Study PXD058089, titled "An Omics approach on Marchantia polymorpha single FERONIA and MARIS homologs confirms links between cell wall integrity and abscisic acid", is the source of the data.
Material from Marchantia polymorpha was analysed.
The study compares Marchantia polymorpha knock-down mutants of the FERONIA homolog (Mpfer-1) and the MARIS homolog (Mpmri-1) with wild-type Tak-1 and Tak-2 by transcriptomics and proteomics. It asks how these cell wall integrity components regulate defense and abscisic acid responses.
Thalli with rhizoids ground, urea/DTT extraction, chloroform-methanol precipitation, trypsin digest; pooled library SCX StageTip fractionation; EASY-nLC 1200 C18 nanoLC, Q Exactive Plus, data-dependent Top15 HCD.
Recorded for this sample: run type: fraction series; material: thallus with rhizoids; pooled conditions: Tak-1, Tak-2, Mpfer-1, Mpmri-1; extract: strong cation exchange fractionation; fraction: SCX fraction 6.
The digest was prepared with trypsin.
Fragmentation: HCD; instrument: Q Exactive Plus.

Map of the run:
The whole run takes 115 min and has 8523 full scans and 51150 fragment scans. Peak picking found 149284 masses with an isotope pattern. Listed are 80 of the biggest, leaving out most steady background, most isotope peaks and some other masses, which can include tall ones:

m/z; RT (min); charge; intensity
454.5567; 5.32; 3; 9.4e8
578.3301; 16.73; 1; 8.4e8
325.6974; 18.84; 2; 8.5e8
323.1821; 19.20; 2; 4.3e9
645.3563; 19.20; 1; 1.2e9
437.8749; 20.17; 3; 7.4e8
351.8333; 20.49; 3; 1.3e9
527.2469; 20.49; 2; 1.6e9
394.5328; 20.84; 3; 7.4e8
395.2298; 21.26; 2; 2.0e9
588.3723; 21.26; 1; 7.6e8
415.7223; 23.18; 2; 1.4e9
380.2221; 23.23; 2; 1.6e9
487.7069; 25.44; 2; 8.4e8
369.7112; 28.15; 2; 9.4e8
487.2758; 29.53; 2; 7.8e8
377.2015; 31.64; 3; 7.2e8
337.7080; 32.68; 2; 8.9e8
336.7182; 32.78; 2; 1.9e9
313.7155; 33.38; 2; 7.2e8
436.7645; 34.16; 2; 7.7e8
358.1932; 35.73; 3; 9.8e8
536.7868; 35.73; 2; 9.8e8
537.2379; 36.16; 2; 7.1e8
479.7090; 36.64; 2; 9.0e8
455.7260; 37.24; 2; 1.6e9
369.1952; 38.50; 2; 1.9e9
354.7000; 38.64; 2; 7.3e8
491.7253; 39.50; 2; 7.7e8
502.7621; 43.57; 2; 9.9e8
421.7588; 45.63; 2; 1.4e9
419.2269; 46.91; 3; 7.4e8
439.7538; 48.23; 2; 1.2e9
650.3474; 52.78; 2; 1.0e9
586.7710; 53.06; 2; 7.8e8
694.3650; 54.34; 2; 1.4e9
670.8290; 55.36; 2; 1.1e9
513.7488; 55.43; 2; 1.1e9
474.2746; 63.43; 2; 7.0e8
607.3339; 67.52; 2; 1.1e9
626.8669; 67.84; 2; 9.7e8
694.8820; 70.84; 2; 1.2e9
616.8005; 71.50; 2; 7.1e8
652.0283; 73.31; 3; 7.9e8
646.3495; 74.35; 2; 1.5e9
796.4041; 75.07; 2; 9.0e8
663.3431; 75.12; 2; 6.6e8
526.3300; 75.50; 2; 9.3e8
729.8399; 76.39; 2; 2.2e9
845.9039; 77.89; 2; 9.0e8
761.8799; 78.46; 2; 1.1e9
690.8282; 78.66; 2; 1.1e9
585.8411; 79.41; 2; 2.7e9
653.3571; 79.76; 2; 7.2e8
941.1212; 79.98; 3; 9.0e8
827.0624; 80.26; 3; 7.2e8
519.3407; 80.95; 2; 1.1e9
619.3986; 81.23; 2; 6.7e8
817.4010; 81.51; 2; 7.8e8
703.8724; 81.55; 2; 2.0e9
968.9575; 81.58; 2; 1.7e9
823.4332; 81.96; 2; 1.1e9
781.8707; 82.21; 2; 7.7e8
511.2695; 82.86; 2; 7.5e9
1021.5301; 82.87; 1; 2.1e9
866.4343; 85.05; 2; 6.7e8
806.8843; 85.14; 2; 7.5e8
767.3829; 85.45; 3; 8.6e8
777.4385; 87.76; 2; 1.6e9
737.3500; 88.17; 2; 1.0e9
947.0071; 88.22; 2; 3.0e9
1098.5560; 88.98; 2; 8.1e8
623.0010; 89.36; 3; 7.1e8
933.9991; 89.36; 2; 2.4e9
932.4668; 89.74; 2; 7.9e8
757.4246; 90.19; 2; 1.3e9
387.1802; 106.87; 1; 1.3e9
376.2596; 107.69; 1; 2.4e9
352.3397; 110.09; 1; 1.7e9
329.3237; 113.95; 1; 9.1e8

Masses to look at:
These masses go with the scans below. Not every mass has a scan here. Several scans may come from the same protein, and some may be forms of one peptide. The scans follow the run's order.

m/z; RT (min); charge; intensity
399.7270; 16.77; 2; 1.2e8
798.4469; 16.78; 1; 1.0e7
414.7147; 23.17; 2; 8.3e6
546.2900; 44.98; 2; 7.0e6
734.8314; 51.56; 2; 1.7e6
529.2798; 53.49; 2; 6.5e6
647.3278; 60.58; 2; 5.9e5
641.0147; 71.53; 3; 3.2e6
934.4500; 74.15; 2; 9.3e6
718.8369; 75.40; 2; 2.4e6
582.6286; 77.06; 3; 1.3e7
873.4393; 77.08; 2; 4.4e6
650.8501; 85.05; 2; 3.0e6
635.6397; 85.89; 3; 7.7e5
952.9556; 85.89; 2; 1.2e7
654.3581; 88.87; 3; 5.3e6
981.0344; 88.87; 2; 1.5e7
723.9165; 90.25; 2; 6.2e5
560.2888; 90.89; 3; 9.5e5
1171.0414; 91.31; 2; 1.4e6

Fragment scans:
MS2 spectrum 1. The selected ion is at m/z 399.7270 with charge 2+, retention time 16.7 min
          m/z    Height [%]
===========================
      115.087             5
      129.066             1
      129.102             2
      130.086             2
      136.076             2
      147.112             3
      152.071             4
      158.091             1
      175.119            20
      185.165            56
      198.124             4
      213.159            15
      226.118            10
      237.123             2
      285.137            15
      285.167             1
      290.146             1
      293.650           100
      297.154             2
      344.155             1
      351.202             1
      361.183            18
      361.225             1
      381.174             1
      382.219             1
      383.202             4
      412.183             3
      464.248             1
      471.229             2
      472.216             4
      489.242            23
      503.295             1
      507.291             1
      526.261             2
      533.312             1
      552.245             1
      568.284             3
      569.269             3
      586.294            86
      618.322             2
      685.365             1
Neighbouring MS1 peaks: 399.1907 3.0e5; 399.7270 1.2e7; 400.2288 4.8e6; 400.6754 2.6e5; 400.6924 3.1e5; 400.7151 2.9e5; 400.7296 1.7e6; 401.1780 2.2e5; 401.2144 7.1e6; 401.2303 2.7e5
ID: IVPQADR
Est. probability: 99%
From: Uncharacterized protein (AXG93_3017s1260, A0A176WJJ2)
Identified fragments:
ion	m/z
y_1	175.119
y_2	290.146
y_3	361.183
y_4	489.242
y_5	586.294
y_5++	293.650
y_6	685.365
b_2	213.159
y_1-NH3	158.091
y_3-NH3	344.155
y_4-H2O	471.229
y_4-NH3	472.216
y_5-H2O	568.284
y_5-NH3	569.269
y_5-NH3++	285.137
a_2	185.165
int PQ-CO	198.124
int PQ	226.118
int PQA	297.154
int PQAD	412.183

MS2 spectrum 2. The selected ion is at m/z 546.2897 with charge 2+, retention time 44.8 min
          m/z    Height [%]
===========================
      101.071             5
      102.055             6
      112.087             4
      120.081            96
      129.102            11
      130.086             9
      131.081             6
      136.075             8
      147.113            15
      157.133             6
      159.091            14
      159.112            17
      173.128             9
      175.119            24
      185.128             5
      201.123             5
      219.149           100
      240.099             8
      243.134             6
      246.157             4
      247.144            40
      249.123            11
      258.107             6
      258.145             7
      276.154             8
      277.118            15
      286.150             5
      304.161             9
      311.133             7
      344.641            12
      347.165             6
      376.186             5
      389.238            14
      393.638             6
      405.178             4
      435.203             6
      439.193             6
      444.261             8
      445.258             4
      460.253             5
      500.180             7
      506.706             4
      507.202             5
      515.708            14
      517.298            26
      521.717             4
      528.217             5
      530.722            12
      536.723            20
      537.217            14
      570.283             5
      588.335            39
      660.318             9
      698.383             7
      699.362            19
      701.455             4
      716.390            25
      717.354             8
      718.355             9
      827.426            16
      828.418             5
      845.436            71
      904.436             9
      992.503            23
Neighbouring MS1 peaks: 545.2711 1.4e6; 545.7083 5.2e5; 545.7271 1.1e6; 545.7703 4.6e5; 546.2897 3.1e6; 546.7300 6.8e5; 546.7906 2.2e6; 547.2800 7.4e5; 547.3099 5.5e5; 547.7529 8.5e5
ID: VFEQAGALEK
Est. probability: 99%
From: Dihydroorotase, mitochondrial (Mp_1g16890, A0AAF6AR06)
Identified fragments:
ion	m/z
y_1	147.113
y_2	276.154
y_3	389.238
y_5	517.298
y_6	588.335
y_7	716.390
y_8	845.436
y_9	992.503
b_2	247.144
b_3	376.186
y_1-H2O	129.102
y_1-NH3	130.086
y_2-H2O	258.145
y_7-H2O	698.383
y_7-NH3	699.362
y_8-H2O	827.426
a_2	219.149
int AL-CO	157.133
int AL	185.128
int EQ-H2O	240.099
int LE	243.134
int FE-CO	249.123
int EQ	258.107
int FE	277.118
int FEQ	405.178
immonium Q	101.071
immonium E	102.055
immonium F	120.081

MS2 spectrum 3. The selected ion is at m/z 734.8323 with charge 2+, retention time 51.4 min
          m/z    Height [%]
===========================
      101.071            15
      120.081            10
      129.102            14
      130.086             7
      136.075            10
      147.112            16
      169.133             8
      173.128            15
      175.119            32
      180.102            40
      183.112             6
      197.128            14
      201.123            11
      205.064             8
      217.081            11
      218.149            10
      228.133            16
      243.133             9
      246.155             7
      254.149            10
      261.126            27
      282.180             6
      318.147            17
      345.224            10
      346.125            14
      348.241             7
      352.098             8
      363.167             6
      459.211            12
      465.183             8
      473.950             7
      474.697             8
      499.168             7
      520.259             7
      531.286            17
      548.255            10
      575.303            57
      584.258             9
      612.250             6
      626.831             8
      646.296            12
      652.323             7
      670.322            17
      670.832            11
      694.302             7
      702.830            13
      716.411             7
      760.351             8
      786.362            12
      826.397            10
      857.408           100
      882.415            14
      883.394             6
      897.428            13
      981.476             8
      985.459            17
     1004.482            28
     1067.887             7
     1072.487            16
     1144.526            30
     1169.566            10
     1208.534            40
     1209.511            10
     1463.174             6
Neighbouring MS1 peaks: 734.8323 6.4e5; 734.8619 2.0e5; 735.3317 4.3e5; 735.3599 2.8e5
ID: LM[Oxidation]GM[Oxidation]FPNDGEVAR
Est. probability: 99%
From: NADH-ubiquinone oxidoreductase 21kDa subunit N-terminal domain-containing protein (MARPO_0008s0024, A0A2R6XMI3)
Identified fragments:
ion	m/z
y_1	175.119
y_2	246.155
y_3	345.224
y_5	531.286
y_7	760.351
y_8	857.408
y_9	1004.482
y_11	1208.534
b_2	261.126
b_3	318.147
b_4	465.183
b_5	612.250
b_2-CH4SO	197.128
b_3-CH4SO	254.149
b_5-CH4SO	548.255
a_5	584.258
parent-CH4SO++	702.830
int M[Oxidation]GM[Oxidation]	352.098
int M[Oxidation]GM[Oxidation]F	499.168
immonium F	120.081

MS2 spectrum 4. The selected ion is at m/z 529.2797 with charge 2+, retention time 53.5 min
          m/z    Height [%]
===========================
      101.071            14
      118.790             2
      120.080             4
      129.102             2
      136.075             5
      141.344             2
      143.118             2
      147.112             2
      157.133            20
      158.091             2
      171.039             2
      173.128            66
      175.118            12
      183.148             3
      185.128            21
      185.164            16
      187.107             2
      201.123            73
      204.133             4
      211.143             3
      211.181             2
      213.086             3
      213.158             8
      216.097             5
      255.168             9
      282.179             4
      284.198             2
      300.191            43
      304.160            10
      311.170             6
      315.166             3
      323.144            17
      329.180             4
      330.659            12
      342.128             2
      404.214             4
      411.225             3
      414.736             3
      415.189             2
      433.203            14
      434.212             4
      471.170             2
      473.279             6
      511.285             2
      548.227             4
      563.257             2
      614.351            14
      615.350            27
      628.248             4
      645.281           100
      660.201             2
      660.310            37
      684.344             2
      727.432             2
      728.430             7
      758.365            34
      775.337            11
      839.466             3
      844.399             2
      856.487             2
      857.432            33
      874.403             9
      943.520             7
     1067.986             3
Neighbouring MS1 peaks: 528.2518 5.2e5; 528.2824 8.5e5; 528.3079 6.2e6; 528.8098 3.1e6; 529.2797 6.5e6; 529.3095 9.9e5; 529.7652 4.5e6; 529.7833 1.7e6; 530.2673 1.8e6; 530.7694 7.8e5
ID: SLVIPDEER
Est. probability: 99%
From: EthD domain-containing protein (Mp_1g08330, A0AAF6AMW8)
Identified fragments:
ion	m/z
y_1	175.118
y_2	304.160
y_3	433.203
y_4	548.227
y_5	645.281
y_5++	323.144
y_6	758.365
y_7	857.432
b_2	201.123
b_3	300.191
y_1-NH3	158.091
y_3-H2O	415.189
b_3-H2O	282.179
a_2	173.128
int IP-CO	183.148
int LV-CO	185.164
int IP	211.143
int PD	213.086
int LV	213.158
int PDE	342.128
int PDEE	471.170
Probable second peptide in the scan: ISQLPLAEGK, charge 2, m/z 528.31; its peaks: y_1 147.112, y_2 204.133, b_3 329.180, y_4 404.214, y_6 614.351, y_7 727.432

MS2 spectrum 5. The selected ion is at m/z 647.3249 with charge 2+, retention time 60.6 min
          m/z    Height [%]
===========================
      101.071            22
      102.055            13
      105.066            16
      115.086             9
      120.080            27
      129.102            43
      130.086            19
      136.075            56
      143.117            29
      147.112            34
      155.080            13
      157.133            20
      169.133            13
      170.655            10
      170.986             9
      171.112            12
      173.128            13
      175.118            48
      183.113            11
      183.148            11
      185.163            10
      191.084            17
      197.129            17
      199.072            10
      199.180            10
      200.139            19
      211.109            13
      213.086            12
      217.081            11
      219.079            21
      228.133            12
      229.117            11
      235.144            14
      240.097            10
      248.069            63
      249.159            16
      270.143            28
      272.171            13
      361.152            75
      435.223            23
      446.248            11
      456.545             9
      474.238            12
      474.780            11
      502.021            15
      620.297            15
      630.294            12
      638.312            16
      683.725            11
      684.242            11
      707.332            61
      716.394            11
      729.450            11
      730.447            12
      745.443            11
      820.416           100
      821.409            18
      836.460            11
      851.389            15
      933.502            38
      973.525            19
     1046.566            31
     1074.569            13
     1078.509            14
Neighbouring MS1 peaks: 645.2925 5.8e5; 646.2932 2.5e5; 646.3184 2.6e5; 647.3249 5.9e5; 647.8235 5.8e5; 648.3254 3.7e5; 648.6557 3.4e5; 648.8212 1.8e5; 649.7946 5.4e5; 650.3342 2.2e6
ID: SC[Carbamidomethyl]LILSSGVSDR
Est. probability: 90%
From: PI-PLC Y-box domain-containing protein (AXG93_2423s1040, A0A176VNN2)
Identified fragments:
ion	m/z
y_1	175.118
y_6	620.297
y_7	707.332
y_8	820.416
y_9	933.502
y_10	1046.566
b_2	248.069
b_3	361.152
b_4	474.238
parent-H2O++	638.312

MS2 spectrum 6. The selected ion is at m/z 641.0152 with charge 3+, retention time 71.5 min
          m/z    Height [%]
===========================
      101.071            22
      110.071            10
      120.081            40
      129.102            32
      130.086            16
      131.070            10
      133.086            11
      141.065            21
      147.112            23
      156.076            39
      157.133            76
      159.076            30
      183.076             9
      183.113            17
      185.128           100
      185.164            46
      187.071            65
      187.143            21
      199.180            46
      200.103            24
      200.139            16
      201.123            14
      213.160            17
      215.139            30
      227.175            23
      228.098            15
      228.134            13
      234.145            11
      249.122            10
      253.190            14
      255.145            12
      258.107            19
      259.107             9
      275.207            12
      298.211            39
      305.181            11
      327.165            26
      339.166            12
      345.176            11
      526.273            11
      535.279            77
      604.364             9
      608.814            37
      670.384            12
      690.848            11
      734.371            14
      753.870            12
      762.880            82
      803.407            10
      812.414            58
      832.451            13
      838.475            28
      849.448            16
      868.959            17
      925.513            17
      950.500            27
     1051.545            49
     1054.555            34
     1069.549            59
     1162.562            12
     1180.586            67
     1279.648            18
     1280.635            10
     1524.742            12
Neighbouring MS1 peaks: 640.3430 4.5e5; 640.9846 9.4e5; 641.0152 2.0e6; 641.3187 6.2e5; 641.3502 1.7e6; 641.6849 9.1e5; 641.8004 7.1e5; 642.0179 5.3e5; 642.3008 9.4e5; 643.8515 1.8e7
ID: LAIVGSTVETTNMSELKK
Est. probability: 99%
From: PITH domain-containing protein (AXG93_1992s1020, A0A176VJ70)
Identified fragments:
ion	m/z
y_1	147.112
y_2	275.207
y_5	604.364
y_7	849.448
y_8	950.500
y_9	1051.545
y_9++	526.273
y_10	1180.586
y_11	1279.648
y_12++	690.848
y_13++	734.371
y_14	1524.742
y_14++	762.880
y_15++	812.414
y_16++	868.959
b_2	185.128
b_3	298.211
y_1-H2O	129.102
y_1-NH3	130.086
y_14-H2O++	753.870
y_15-H2O++	803.407
a_2	157.133
int TV-H2O	183.113
int IV-CO	185.164
int TV	201.123
int IV	213.160
int VGST	345.176

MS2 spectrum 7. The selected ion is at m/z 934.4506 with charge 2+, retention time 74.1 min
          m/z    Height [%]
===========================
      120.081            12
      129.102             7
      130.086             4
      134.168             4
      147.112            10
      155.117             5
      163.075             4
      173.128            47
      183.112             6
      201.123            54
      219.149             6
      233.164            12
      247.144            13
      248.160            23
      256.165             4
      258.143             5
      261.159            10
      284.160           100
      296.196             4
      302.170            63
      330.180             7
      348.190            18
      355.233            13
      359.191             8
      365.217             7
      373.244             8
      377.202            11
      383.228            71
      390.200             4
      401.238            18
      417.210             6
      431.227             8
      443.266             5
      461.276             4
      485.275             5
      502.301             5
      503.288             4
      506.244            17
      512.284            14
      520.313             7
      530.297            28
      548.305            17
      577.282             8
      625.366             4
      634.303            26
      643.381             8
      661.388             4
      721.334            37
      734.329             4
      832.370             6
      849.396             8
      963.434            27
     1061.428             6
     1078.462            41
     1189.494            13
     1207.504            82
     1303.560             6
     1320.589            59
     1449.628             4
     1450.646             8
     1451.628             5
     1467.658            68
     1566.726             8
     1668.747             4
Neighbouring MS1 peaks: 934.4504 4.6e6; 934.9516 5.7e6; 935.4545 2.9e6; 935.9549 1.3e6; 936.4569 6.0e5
ID: SLTVFIEDNQSGAEETK
Est. probability: 99%
From: PITH domain-containing protein (AXG93_1992s1020, A0A176VJ70)
Identified fragments:
ion	m/z
y_1	147.112
y_2	248.160
y_3	377.202
y_4	506.244
y_5	577.282
y_6	634.303
y_7	721.334
y_8	849.396
y_9	963.434
y_10	1078.462
y_11	1207.504
y_12	1320.589
y_13	1467.658
y_13++	734.329
y_14	1566.726
b_2	201.123
b_3	302.170
b_4	401.238
b_5	548.305
b_6	661.388
y_1-H2O	129.102
y_1-NH3	130.086
y_3-H2O	359.191
y_8-NH3	832.370
y_10-NH3	1061.428
y_11-H2O	1189.494
y_12-NH3	1303.560
b_2-H2O	183.112
b_3-H2O	284.160
b_4-H2O	383.228
b_5-H2O	530.297
b_6-H2O	643.381
a_2	173.128
a_4	373.244
a_5	520.313
int VF-CO	219.149
int FI-CO	233.164
int VF	247.144
int FI	261.159
int TVF-H2O	330.180
int TVF	348.190
int FIE	390.200
int LTVF	461.276
immonium F	120.081

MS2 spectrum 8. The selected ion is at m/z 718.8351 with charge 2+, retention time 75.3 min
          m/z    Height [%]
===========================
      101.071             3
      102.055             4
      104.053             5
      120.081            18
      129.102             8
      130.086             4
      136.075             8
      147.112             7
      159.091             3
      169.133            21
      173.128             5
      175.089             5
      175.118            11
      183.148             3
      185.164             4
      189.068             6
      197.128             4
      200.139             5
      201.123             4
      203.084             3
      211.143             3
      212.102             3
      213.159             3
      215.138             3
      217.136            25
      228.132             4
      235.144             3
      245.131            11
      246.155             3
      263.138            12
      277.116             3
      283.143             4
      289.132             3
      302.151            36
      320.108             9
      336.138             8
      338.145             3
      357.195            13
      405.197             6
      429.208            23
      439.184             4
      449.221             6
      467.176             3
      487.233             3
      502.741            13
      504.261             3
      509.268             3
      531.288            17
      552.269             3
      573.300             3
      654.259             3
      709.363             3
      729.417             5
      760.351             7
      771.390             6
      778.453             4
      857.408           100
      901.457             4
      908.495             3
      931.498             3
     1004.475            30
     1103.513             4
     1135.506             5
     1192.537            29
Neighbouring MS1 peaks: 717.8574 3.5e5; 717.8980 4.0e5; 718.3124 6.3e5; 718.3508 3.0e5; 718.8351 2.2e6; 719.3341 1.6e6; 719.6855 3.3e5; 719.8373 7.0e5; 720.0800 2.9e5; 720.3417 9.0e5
Compared with scan 3, this peptide measures about 31.99 Da lighter. Recurring here: that scan's y_1, y_2, y_5, y_7, y_8 and y_9.
ID: LMGMFPNDGEVAR
Est. probability: 99%
From: NADH-ubiquinone oxidoreductase 21kDa subunit N-terminal domain-containing protein (MARPO_0008s0024, A0A2R6XMI3)
Identified fragments:
ion	m/z
y_1	175.118
y_2	246.155
y_5	531.288
y_7	760.351
y_8	857.408
y_8++	429.208
y_9	1004.475
y_9++	502.741
y_10	1135.506
y_11	1192.537
b_2	245.131
b_3	302.151
a_2	217.136
int MG	189.068
int PN	212.102
int MGM	320.108
int GMF	336.138
int MGMF	467.176
immonium E	102.055
immonium M	104.053
immonium F	120.081

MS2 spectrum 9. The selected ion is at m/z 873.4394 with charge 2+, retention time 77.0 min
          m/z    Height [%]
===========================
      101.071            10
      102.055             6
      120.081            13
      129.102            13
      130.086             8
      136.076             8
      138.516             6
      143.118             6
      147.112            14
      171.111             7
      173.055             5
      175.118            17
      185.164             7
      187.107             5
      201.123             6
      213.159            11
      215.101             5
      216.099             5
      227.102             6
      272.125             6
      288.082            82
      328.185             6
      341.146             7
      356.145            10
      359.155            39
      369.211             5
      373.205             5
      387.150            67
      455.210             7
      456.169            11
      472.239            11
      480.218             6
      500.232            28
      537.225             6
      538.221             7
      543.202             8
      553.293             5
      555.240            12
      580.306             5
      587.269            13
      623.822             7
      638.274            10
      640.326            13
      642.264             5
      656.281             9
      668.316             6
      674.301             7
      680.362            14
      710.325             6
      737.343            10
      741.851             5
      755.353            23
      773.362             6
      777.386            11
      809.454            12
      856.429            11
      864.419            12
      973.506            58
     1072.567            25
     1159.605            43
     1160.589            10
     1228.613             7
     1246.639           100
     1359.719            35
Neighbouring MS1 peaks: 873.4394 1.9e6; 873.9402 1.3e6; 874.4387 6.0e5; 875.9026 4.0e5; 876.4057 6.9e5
ID: DGDVLSSVVPHSASTFK
Est. probability: 99%
From: Dihydroorotase, mitochondrial (Mp_1g16890, A0AAF6AR06)
Identified fragments:
ion	m/z
y_1	147.112
y_5	553.293
y_6	640.326
y_7	777.386
y_9	973.506
y_10	1072.567
y_11	1159.605
y_11++	580.306
y_12	1246.639
y_12++	623.822
y_13	1359.719
y_13++	680.362
b_2	173.055
b_3	288.082
b_4	387.150
b_5	500.232
b_6	587.269
b_7	674.301
b_8	773.362
y_1-H2O	129.102
y_1-NH3	130.086
y_8-H2O	856.429
b_7-H2O	656.281
b_8-H2O	755.353
a_4	359.155
a_5	472.239
int VL-CO	185.164
int SV	187.107
int LS	201.123
int VL	213.159
int DV	215.101
int GDV	272.125
int DVL	328.185
int SSVV	373.205
int PHSAS	480.218
immonium F	120.081

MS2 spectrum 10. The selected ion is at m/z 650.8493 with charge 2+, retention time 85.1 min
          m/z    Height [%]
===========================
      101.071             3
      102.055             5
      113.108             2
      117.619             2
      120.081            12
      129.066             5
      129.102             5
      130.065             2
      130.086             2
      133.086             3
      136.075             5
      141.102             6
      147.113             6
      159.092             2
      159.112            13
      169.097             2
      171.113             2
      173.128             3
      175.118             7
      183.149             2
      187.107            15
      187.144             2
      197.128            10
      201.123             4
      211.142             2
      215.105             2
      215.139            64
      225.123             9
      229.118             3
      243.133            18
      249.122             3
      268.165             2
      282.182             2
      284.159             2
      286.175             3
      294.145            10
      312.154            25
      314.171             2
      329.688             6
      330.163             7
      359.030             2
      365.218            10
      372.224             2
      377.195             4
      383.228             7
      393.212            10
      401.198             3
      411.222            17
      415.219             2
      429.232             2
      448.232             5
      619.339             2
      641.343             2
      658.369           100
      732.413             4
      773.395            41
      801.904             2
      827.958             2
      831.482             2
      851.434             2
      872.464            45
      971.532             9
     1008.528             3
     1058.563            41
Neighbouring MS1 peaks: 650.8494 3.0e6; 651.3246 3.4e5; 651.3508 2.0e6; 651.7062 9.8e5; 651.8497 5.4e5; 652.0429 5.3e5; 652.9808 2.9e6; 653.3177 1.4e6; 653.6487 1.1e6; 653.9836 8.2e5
ID: EISVVDPLAAMR
Est. probability: 99%
From: Mic1 domain-containing protein (Mp_1g04400, A0AAF6ALF6)
Identified fragments:
ion	m/z
y_1	175.118
y_3	377.195
y_4	448.232
y_6	658.369
y_6++	329.688
y_7	773.395
y_8	872.464
y_9	971.532
y_10	1058.563
b_2	243.133
b_3	330.163
b_4	429.232
y_6-NH3	641.343
b_2-H2O	225.123
b_3-H2O	312.154
b_4-H2O	411.222
a_1	102.055
a_2	215.139
int SV-CO	159.112
int SV-H2O	169.097
int IS-CO	173.128
int PL-CO	183.149
int SV	187.107
int IS	201.123
int PL	211.142
int SVV-H2O	268.165
int PLA	282.182
int SVV	286.175
int VVD	314.171

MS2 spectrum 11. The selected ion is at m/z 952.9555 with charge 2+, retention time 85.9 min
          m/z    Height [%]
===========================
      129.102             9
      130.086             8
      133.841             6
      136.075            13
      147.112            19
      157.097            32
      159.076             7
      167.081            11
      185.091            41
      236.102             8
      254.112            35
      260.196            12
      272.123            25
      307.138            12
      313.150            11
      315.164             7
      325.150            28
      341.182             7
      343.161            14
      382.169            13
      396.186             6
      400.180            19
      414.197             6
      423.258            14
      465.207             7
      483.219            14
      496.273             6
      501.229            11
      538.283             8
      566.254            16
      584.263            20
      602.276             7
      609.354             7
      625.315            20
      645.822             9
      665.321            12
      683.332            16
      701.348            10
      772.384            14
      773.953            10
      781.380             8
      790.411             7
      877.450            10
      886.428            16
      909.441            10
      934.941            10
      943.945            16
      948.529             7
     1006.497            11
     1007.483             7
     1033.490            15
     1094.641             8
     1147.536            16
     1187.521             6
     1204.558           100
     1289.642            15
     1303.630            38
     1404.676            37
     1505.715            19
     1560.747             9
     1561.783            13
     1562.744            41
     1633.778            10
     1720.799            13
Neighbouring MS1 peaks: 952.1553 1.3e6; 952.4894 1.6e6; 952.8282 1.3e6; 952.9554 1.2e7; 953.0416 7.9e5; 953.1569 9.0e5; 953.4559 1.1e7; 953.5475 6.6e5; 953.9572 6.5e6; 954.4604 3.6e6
ID: SPSAGTTVGNFNFSDYLK
Est. probability: 99%
From: NADH-ubiquinone oxidoreductase 21kDa subunit N-terminal domain-containing protein (MARPO_0008s0024, A0A2R6XMI3)
Identified fragments:
ion	m/z
y_1	147.112
y_2	260.196
y_3	423.258
y_4	538.283
y_5	625.315
y_6	772.384
y_7	886.428
y_8	1033.490
y_9	1147.536
y_10	1204.558
y_11	1303.630
y_12	1404.676
y_13	1505.715
y_14	1562.744
y_15	1633.778
y_16	1720.799
y_17++	909.441
b_2	185.091
b_3	272.123
b_4	343.161
b_5	400.180
b_6	501.229
b_7	602.276
b_8	701.348
y_1-H2O	129.102
y_1-NH3	130.086
y_10-NH3	1187.521
b_2-H2O	167.081
b_3-H2O	254.112
b_4-H2O	325.150
b_5-H2O	382.169
b_6-H2O	483.219
b_7-H2O	584.263
b_8-H2O	683.332
a_2	157.097
a_4	315.164
parent-H2O++	943.945
int SA	159.076
int PSAG	313.150
int PSAGT	414.197
immonium Y	136.075
Probable second peptide in the scan: IPVVEAPLETSSAPSSPSVESGPFNSIR, charge 3, m/z 952.15; its peaks: b_6 609.354, y_8 877.450, y_9 1006.497, y_12 1289.642

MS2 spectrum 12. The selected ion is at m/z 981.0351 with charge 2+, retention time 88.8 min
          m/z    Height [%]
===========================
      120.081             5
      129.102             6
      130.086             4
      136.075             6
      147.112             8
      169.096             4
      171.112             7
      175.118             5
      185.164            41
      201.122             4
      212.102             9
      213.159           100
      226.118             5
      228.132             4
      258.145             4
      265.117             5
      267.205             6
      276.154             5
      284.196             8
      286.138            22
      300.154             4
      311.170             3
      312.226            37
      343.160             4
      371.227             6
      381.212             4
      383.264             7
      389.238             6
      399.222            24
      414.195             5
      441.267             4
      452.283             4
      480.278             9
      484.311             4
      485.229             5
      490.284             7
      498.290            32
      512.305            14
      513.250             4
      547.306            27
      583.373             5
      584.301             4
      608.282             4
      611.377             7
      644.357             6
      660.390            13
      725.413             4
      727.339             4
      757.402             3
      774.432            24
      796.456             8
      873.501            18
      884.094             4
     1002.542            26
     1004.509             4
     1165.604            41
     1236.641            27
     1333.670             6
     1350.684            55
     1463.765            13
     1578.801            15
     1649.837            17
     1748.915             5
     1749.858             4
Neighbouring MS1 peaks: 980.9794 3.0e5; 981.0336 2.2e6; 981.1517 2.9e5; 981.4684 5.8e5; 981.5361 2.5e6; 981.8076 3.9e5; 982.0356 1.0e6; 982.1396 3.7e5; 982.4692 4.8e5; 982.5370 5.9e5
ID: VLVADINAYEVNLGTLEK
Est. probability: 99%
From: Uncharacterized protein (AXG93_3017s1260, A0A176WJJ2)
Identified fragments:
ion	m/z
y_1	147.112
y_2	276.154
y_3	389.238
y_4	490.284
y_5	547.306
y_6	660.390
y_7	774.432
y_8	873.501
y_9	1002.542
y_10	1165.604
y_11	1236.641
y_12	1350.684
y_13	1463.765
y_14	1578.801
y_15	1649.837
b_2	213.159
b_3	312.226
b_4	383.264
b_5	498.290
b_6	611.377
b_7	725.413
b_8	796.456
y_1-H2O	129.102
y_1-NH3	130.086
y_2-H2O	258.145
y_3-H2O	371.227
y_7-NH3	757.402
b_5-H2O	480.278
a_2	185.164
int VA	171.112
int IN	228.132
int LVA	284.196
int VAD	286.138
int ADI	300.154
int DIN	343.160
int LVAD	399.222
int ADIN	414.195
immonium Y	136.075

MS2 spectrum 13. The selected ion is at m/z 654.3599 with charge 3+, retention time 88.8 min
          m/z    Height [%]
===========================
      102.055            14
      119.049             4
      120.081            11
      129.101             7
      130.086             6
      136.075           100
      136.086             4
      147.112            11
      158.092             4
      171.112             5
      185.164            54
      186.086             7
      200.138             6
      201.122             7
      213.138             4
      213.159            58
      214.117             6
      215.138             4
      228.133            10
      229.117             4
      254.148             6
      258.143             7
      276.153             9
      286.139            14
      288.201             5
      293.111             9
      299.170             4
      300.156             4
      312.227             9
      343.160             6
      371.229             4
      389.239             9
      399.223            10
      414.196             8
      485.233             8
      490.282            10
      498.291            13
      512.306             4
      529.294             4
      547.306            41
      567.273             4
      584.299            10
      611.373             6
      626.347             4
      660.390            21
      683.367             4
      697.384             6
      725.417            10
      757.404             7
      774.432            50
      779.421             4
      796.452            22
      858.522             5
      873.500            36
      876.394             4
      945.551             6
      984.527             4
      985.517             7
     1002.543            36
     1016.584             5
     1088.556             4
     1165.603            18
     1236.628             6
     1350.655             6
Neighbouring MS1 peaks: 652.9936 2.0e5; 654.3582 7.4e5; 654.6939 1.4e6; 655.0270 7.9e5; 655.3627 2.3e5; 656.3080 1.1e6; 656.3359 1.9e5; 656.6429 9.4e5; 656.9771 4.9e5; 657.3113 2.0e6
The same neutral mass as scan 12, at another charge and at about the same time. Shared peaks include that scan's y_3, y_4, y_5, y_6, y_7, y_8, y_9 and y_10.
ID: VLVADINAYEVNLGTLEK
Est. probability: 99%
From: Uncharacterized protein (AXG93_3017s1260, A0A176WJJ2)
Identified fragments:
ion	m/z
y_1	147.112
y_2	276.153
y_3	389.239
y_4	490.282
y_5	547.306
y_6	660.390
y_7	774.432
y_8	873.500
y_9	1002.543
y_10	1165.603
b_2	213.159
b_3	312.227
b_5	498.291
b_6	611.373
b_7	725.417
b_8	796.452
b_10	1088.556
y_1-H2O	129.101
y_1-NH3	130.086
y_2-H2O	258.143
y_3-H2O	371.229
y_5-H2O	529.294
y_7-NH3	757.404
y_9-H2O	984.527
y_9-NH3	985.517
b_8-NH3	779.421
a_2	185.164
int NA-CO	158.092
int VA	171.112
int NA	186.086
int IN-CO	200.138
int DI-CO	201.122
int VN	214.117
int TL	215.138
int IN	228.133
int DI	229.117
int VAD	286.139
int YE	293.111
int INA	299.170
int ADI	300.156
int DIN	343.160
int LVAD	399.223
int ADIN	414.196
immonium E	102.055
immonium Y	136.075

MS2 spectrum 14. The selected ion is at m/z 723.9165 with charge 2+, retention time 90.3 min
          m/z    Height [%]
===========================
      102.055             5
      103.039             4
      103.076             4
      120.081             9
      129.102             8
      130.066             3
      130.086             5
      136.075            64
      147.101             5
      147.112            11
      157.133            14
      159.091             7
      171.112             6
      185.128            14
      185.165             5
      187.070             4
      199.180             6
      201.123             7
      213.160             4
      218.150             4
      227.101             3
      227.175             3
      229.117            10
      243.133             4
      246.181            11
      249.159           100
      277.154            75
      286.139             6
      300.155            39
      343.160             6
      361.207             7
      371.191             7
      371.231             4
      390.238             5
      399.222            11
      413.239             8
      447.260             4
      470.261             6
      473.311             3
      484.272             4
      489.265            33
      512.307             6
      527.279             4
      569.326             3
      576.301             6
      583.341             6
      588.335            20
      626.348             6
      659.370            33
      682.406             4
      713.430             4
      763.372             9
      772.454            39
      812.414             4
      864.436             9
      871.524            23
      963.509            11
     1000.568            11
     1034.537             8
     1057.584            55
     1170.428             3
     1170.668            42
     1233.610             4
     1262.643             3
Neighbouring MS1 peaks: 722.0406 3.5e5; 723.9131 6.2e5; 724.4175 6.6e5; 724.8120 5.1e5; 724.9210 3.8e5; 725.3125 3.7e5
ID: YLLGEVLAVGADVK
Est. probability: 99%
From: Uncharacterized protein (AXG93_3017s1260, A0A176WJJ2)
Identified fragments:
ion	m/z
y_1	147.112
y_2	246.181
y_3	361.207
y_5	489.265
y_6	588.335
y_7	659.370
y_8	772.454
y_9	871.524
y_10	1000.568
y_11	1057.584
y_12	1170.668
b_2	277.154
b_3	390.238
b_4	447.260
b_5	576.301
y_1-H2O	129.102
y_1-NH3	130.086
a_2	249.159
int LA-CO	157.133
int LG	171.112
int LA	185.128
int VL-CO	185.165
int GE	187.070
int LL-CO	199.180
int EV-CO	201.123
int VL	213.160
int LL	227.175
int EV	229.117
int GEV	286.139
int LGE	300.155
int VGAD	343.160
int LGEV	399.222
int LLGE	413.239
immonium E	102.055
immonium Y	136.075

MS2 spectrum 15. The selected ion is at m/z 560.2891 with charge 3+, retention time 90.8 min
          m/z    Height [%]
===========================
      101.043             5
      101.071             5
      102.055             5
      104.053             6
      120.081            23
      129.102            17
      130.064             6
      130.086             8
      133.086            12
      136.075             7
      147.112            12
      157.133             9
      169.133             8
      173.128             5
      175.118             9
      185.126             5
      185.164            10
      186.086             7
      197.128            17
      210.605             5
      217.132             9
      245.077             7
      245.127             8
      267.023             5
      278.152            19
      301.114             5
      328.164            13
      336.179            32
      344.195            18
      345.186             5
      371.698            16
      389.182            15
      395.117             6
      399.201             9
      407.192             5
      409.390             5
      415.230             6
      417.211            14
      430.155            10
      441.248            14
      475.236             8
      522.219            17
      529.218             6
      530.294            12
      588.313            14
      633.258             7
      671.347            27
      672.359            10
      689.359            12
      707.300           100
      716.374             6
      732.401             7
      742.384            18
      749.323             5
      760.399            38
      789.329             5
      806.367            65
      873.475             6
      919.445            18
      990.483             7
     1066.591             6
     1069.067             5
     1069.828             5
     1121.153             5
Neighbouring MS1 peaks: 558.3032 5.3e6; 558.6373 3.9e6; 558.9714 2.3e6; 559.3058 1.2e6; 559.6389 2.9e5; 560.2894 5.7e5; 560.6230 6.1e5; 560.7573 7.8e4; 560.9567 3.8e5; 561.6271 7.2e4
ID: unknown

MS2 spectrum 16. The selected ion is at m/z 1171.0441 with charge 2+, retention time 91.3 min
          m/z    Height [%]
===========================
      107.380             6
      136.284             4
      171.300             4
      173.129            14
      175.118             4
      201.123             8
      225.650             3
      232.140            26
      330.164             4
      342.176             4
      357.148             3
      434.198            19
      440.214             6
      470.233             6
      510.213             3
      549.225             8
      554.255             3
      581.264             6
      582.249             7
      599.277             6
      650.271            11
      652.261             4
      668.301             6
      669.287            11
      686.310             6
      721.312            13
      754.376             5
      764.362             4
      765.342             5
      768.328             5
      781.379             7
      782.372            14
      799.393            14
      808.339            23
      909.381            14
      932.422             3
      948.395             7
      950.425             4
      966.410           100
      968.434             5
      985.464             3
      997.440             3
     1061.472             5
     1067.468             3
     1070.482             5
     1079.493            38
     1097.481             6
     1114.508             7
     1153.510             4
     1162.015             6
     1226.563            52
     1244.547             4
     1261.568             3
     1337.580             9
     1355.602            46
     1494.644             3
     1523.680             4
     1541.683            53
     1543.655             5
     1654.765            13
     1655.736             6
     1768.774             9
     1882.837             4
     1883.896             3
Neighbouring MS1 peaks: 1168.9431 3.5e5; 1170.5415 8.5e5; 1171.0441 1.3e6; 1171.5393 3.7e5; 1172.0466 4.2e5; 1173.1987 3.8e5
ID: SIEGANNLWEFIGTSATDSDGR picked at isotope +1
Est. probability: 99%
From: Hydroxyisourate hydrolase (Mp_4g21780, A0AAF6BCE5)
Identified fragments:
ion	m/z
y_1	175.118
y_2	232.140
y_4	434.198
y_5	549.225
y_6	650.271
y_7	721.312
y_8	808.339
y_9	909.381
y_10	966.410
y_11	1079.493
y_12	1226.563
y_13	1355.602
y_14	1541.683
y_15	1654.765
y_17	1882.837
y_20++	1070.482
b_2	201.123
b_3	330.164
b_7	686.310
b_8	799.393
b_9	985.464
b_10	1114.508
b_11	1261.568
y_10-H2O	948.395
y_11-H2O	1061.472
y_13-H2O	1337.580
y_14-H2O	1523.680
y_19-NH3++	997.440
b_5-H2O	440.214
b_6-H2O	554.255
b_7-H2O	668.301
b_7-NH3	669.287
b_8-H2O	781.379
b_8-NH3	782.372
b_9-NH3	968.434
b_10-NH3	1097.481
b_11-NH3	1244.547
a_2	173.129
parent-NH3++	1162.015
int NNL	342.176
int GANN	357.148

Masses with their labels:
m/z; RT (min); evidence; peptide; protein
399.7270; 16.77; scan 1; IVPQADR; Uncharacterized protein (A0A176WJJ2)
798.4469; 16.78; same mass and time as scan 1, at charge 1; IVPQADR; Uncharacterized protein (A0A176WJJ2)
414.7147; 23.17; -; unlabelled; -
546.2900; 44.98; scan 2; VFEQAGALEK; Dihydroorotase, mitochondrial (A0AAF6AR06)
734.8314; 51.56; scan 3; LM[Oxidation]GM[Oxidation]FPNDGEVAR; NADH-ubiquinone oxidoreductase 21kDa subunit N-terminal domain-containing protein (A0A2R6XMI3)
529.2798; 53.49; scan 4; SLVIPDEER; EthD domain-containing protein (A0AAF6AMW8)
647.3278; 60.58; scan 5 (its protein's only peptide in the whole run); SC[Carbamidomethyl]LILSSGVSDR; PI-PLC Y-box domain-containing protein (A0A176VNN2) (rests on one peptide)
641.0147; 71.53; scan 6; LAIVGSTVETTNMSELKK; PITH domain-containing protein (A0A176VJ70)
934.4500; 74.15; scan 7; SLTVFIEDNQSGAEETK; PITH domain-containing protein (A0A176VJ70)
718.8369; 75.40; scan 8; LMGMFPNDGEVAR; NADH-ubiquinone oxidoreductase 21kDa subunit N-terminal domain-containing protein (A0A2R6XMI3)
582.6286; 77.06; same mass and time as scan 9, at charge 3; DGDVLSSVVPHSASTFK; Dihydroorotase, mitochondrial (A0AAF6AR06)
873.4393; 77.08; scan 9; DGDVLSSVVPHSASTFK; Dihydroorotase, mitochondrial (A0AAF6AR06)
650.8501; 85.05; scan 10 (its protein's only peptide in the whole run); EISVVDPLAAMR; Mic1 domain-containing protein (A0AAF6ALF6) (rests on one peptide)
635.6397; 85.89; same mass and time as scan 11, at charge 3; SPSAGTTVGNFNFSDYLK; NADH-ubiquinone oxidoreductase 21kDa subunit N-terminal domain-containing protein (A0A2R6XMI3)
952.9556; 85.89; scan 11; SPSAGTTVGNFNFSDYLK; NADH-ubiquinone oxidoreductase 21kDa subunit N-terminal domain-containing protein (A0A2R6XMI3)
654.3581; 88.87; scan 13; VLVADINAYEVNLGTLEK; Uncharacterized protein (A0A176WJJ2)
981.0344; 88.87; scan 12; VLVADINAYEVNLGTLEK; Uncharacterized protein (A0A176WJJ2)
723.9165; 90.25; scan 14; YLLGEVLAVGADVK; Uncharacterized protein (A0A176WJJ2)
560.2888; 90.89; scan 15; unlabelled; -
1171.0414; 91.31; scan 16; SIEGANNLWEFIGTSATDSDGR picked at isotope +1; Hydroxyisourate hydrolase (A0AAF6BCE5)

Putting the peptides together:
- Scans 1, 12, 13 and 14: 3 peptides of Uncharacterized protein (AXG93_3017s1260, A0A176WJJ2). These scans cover residues 64-70, 98-111 and 119-136 of its 150 residues.
- Scans 2 and 9: 2 peptides of Dihydroorotase, mitochondrial (Mp_1g16890, A0AAF6AR06). These scans cover residues 74-90 and 336-345 of its 405 residues.
- Scans 3, 8 and 11: 2 peptides of NADH-ubiquinone oxidoreductase 21kDa subunit N-terminal domain-containing protein (MARPO_0008s0024, A0A2R6XMI3). These scans cover residues 16-33 and 82-94 of its 97 residues.
- Scans 6 and 7: 2 peptides of PITH domain-containing protein (AXG93_1992s1020, A0A176VJ70). These scans cover residues 132-148 and 152-169 of its 173 residues.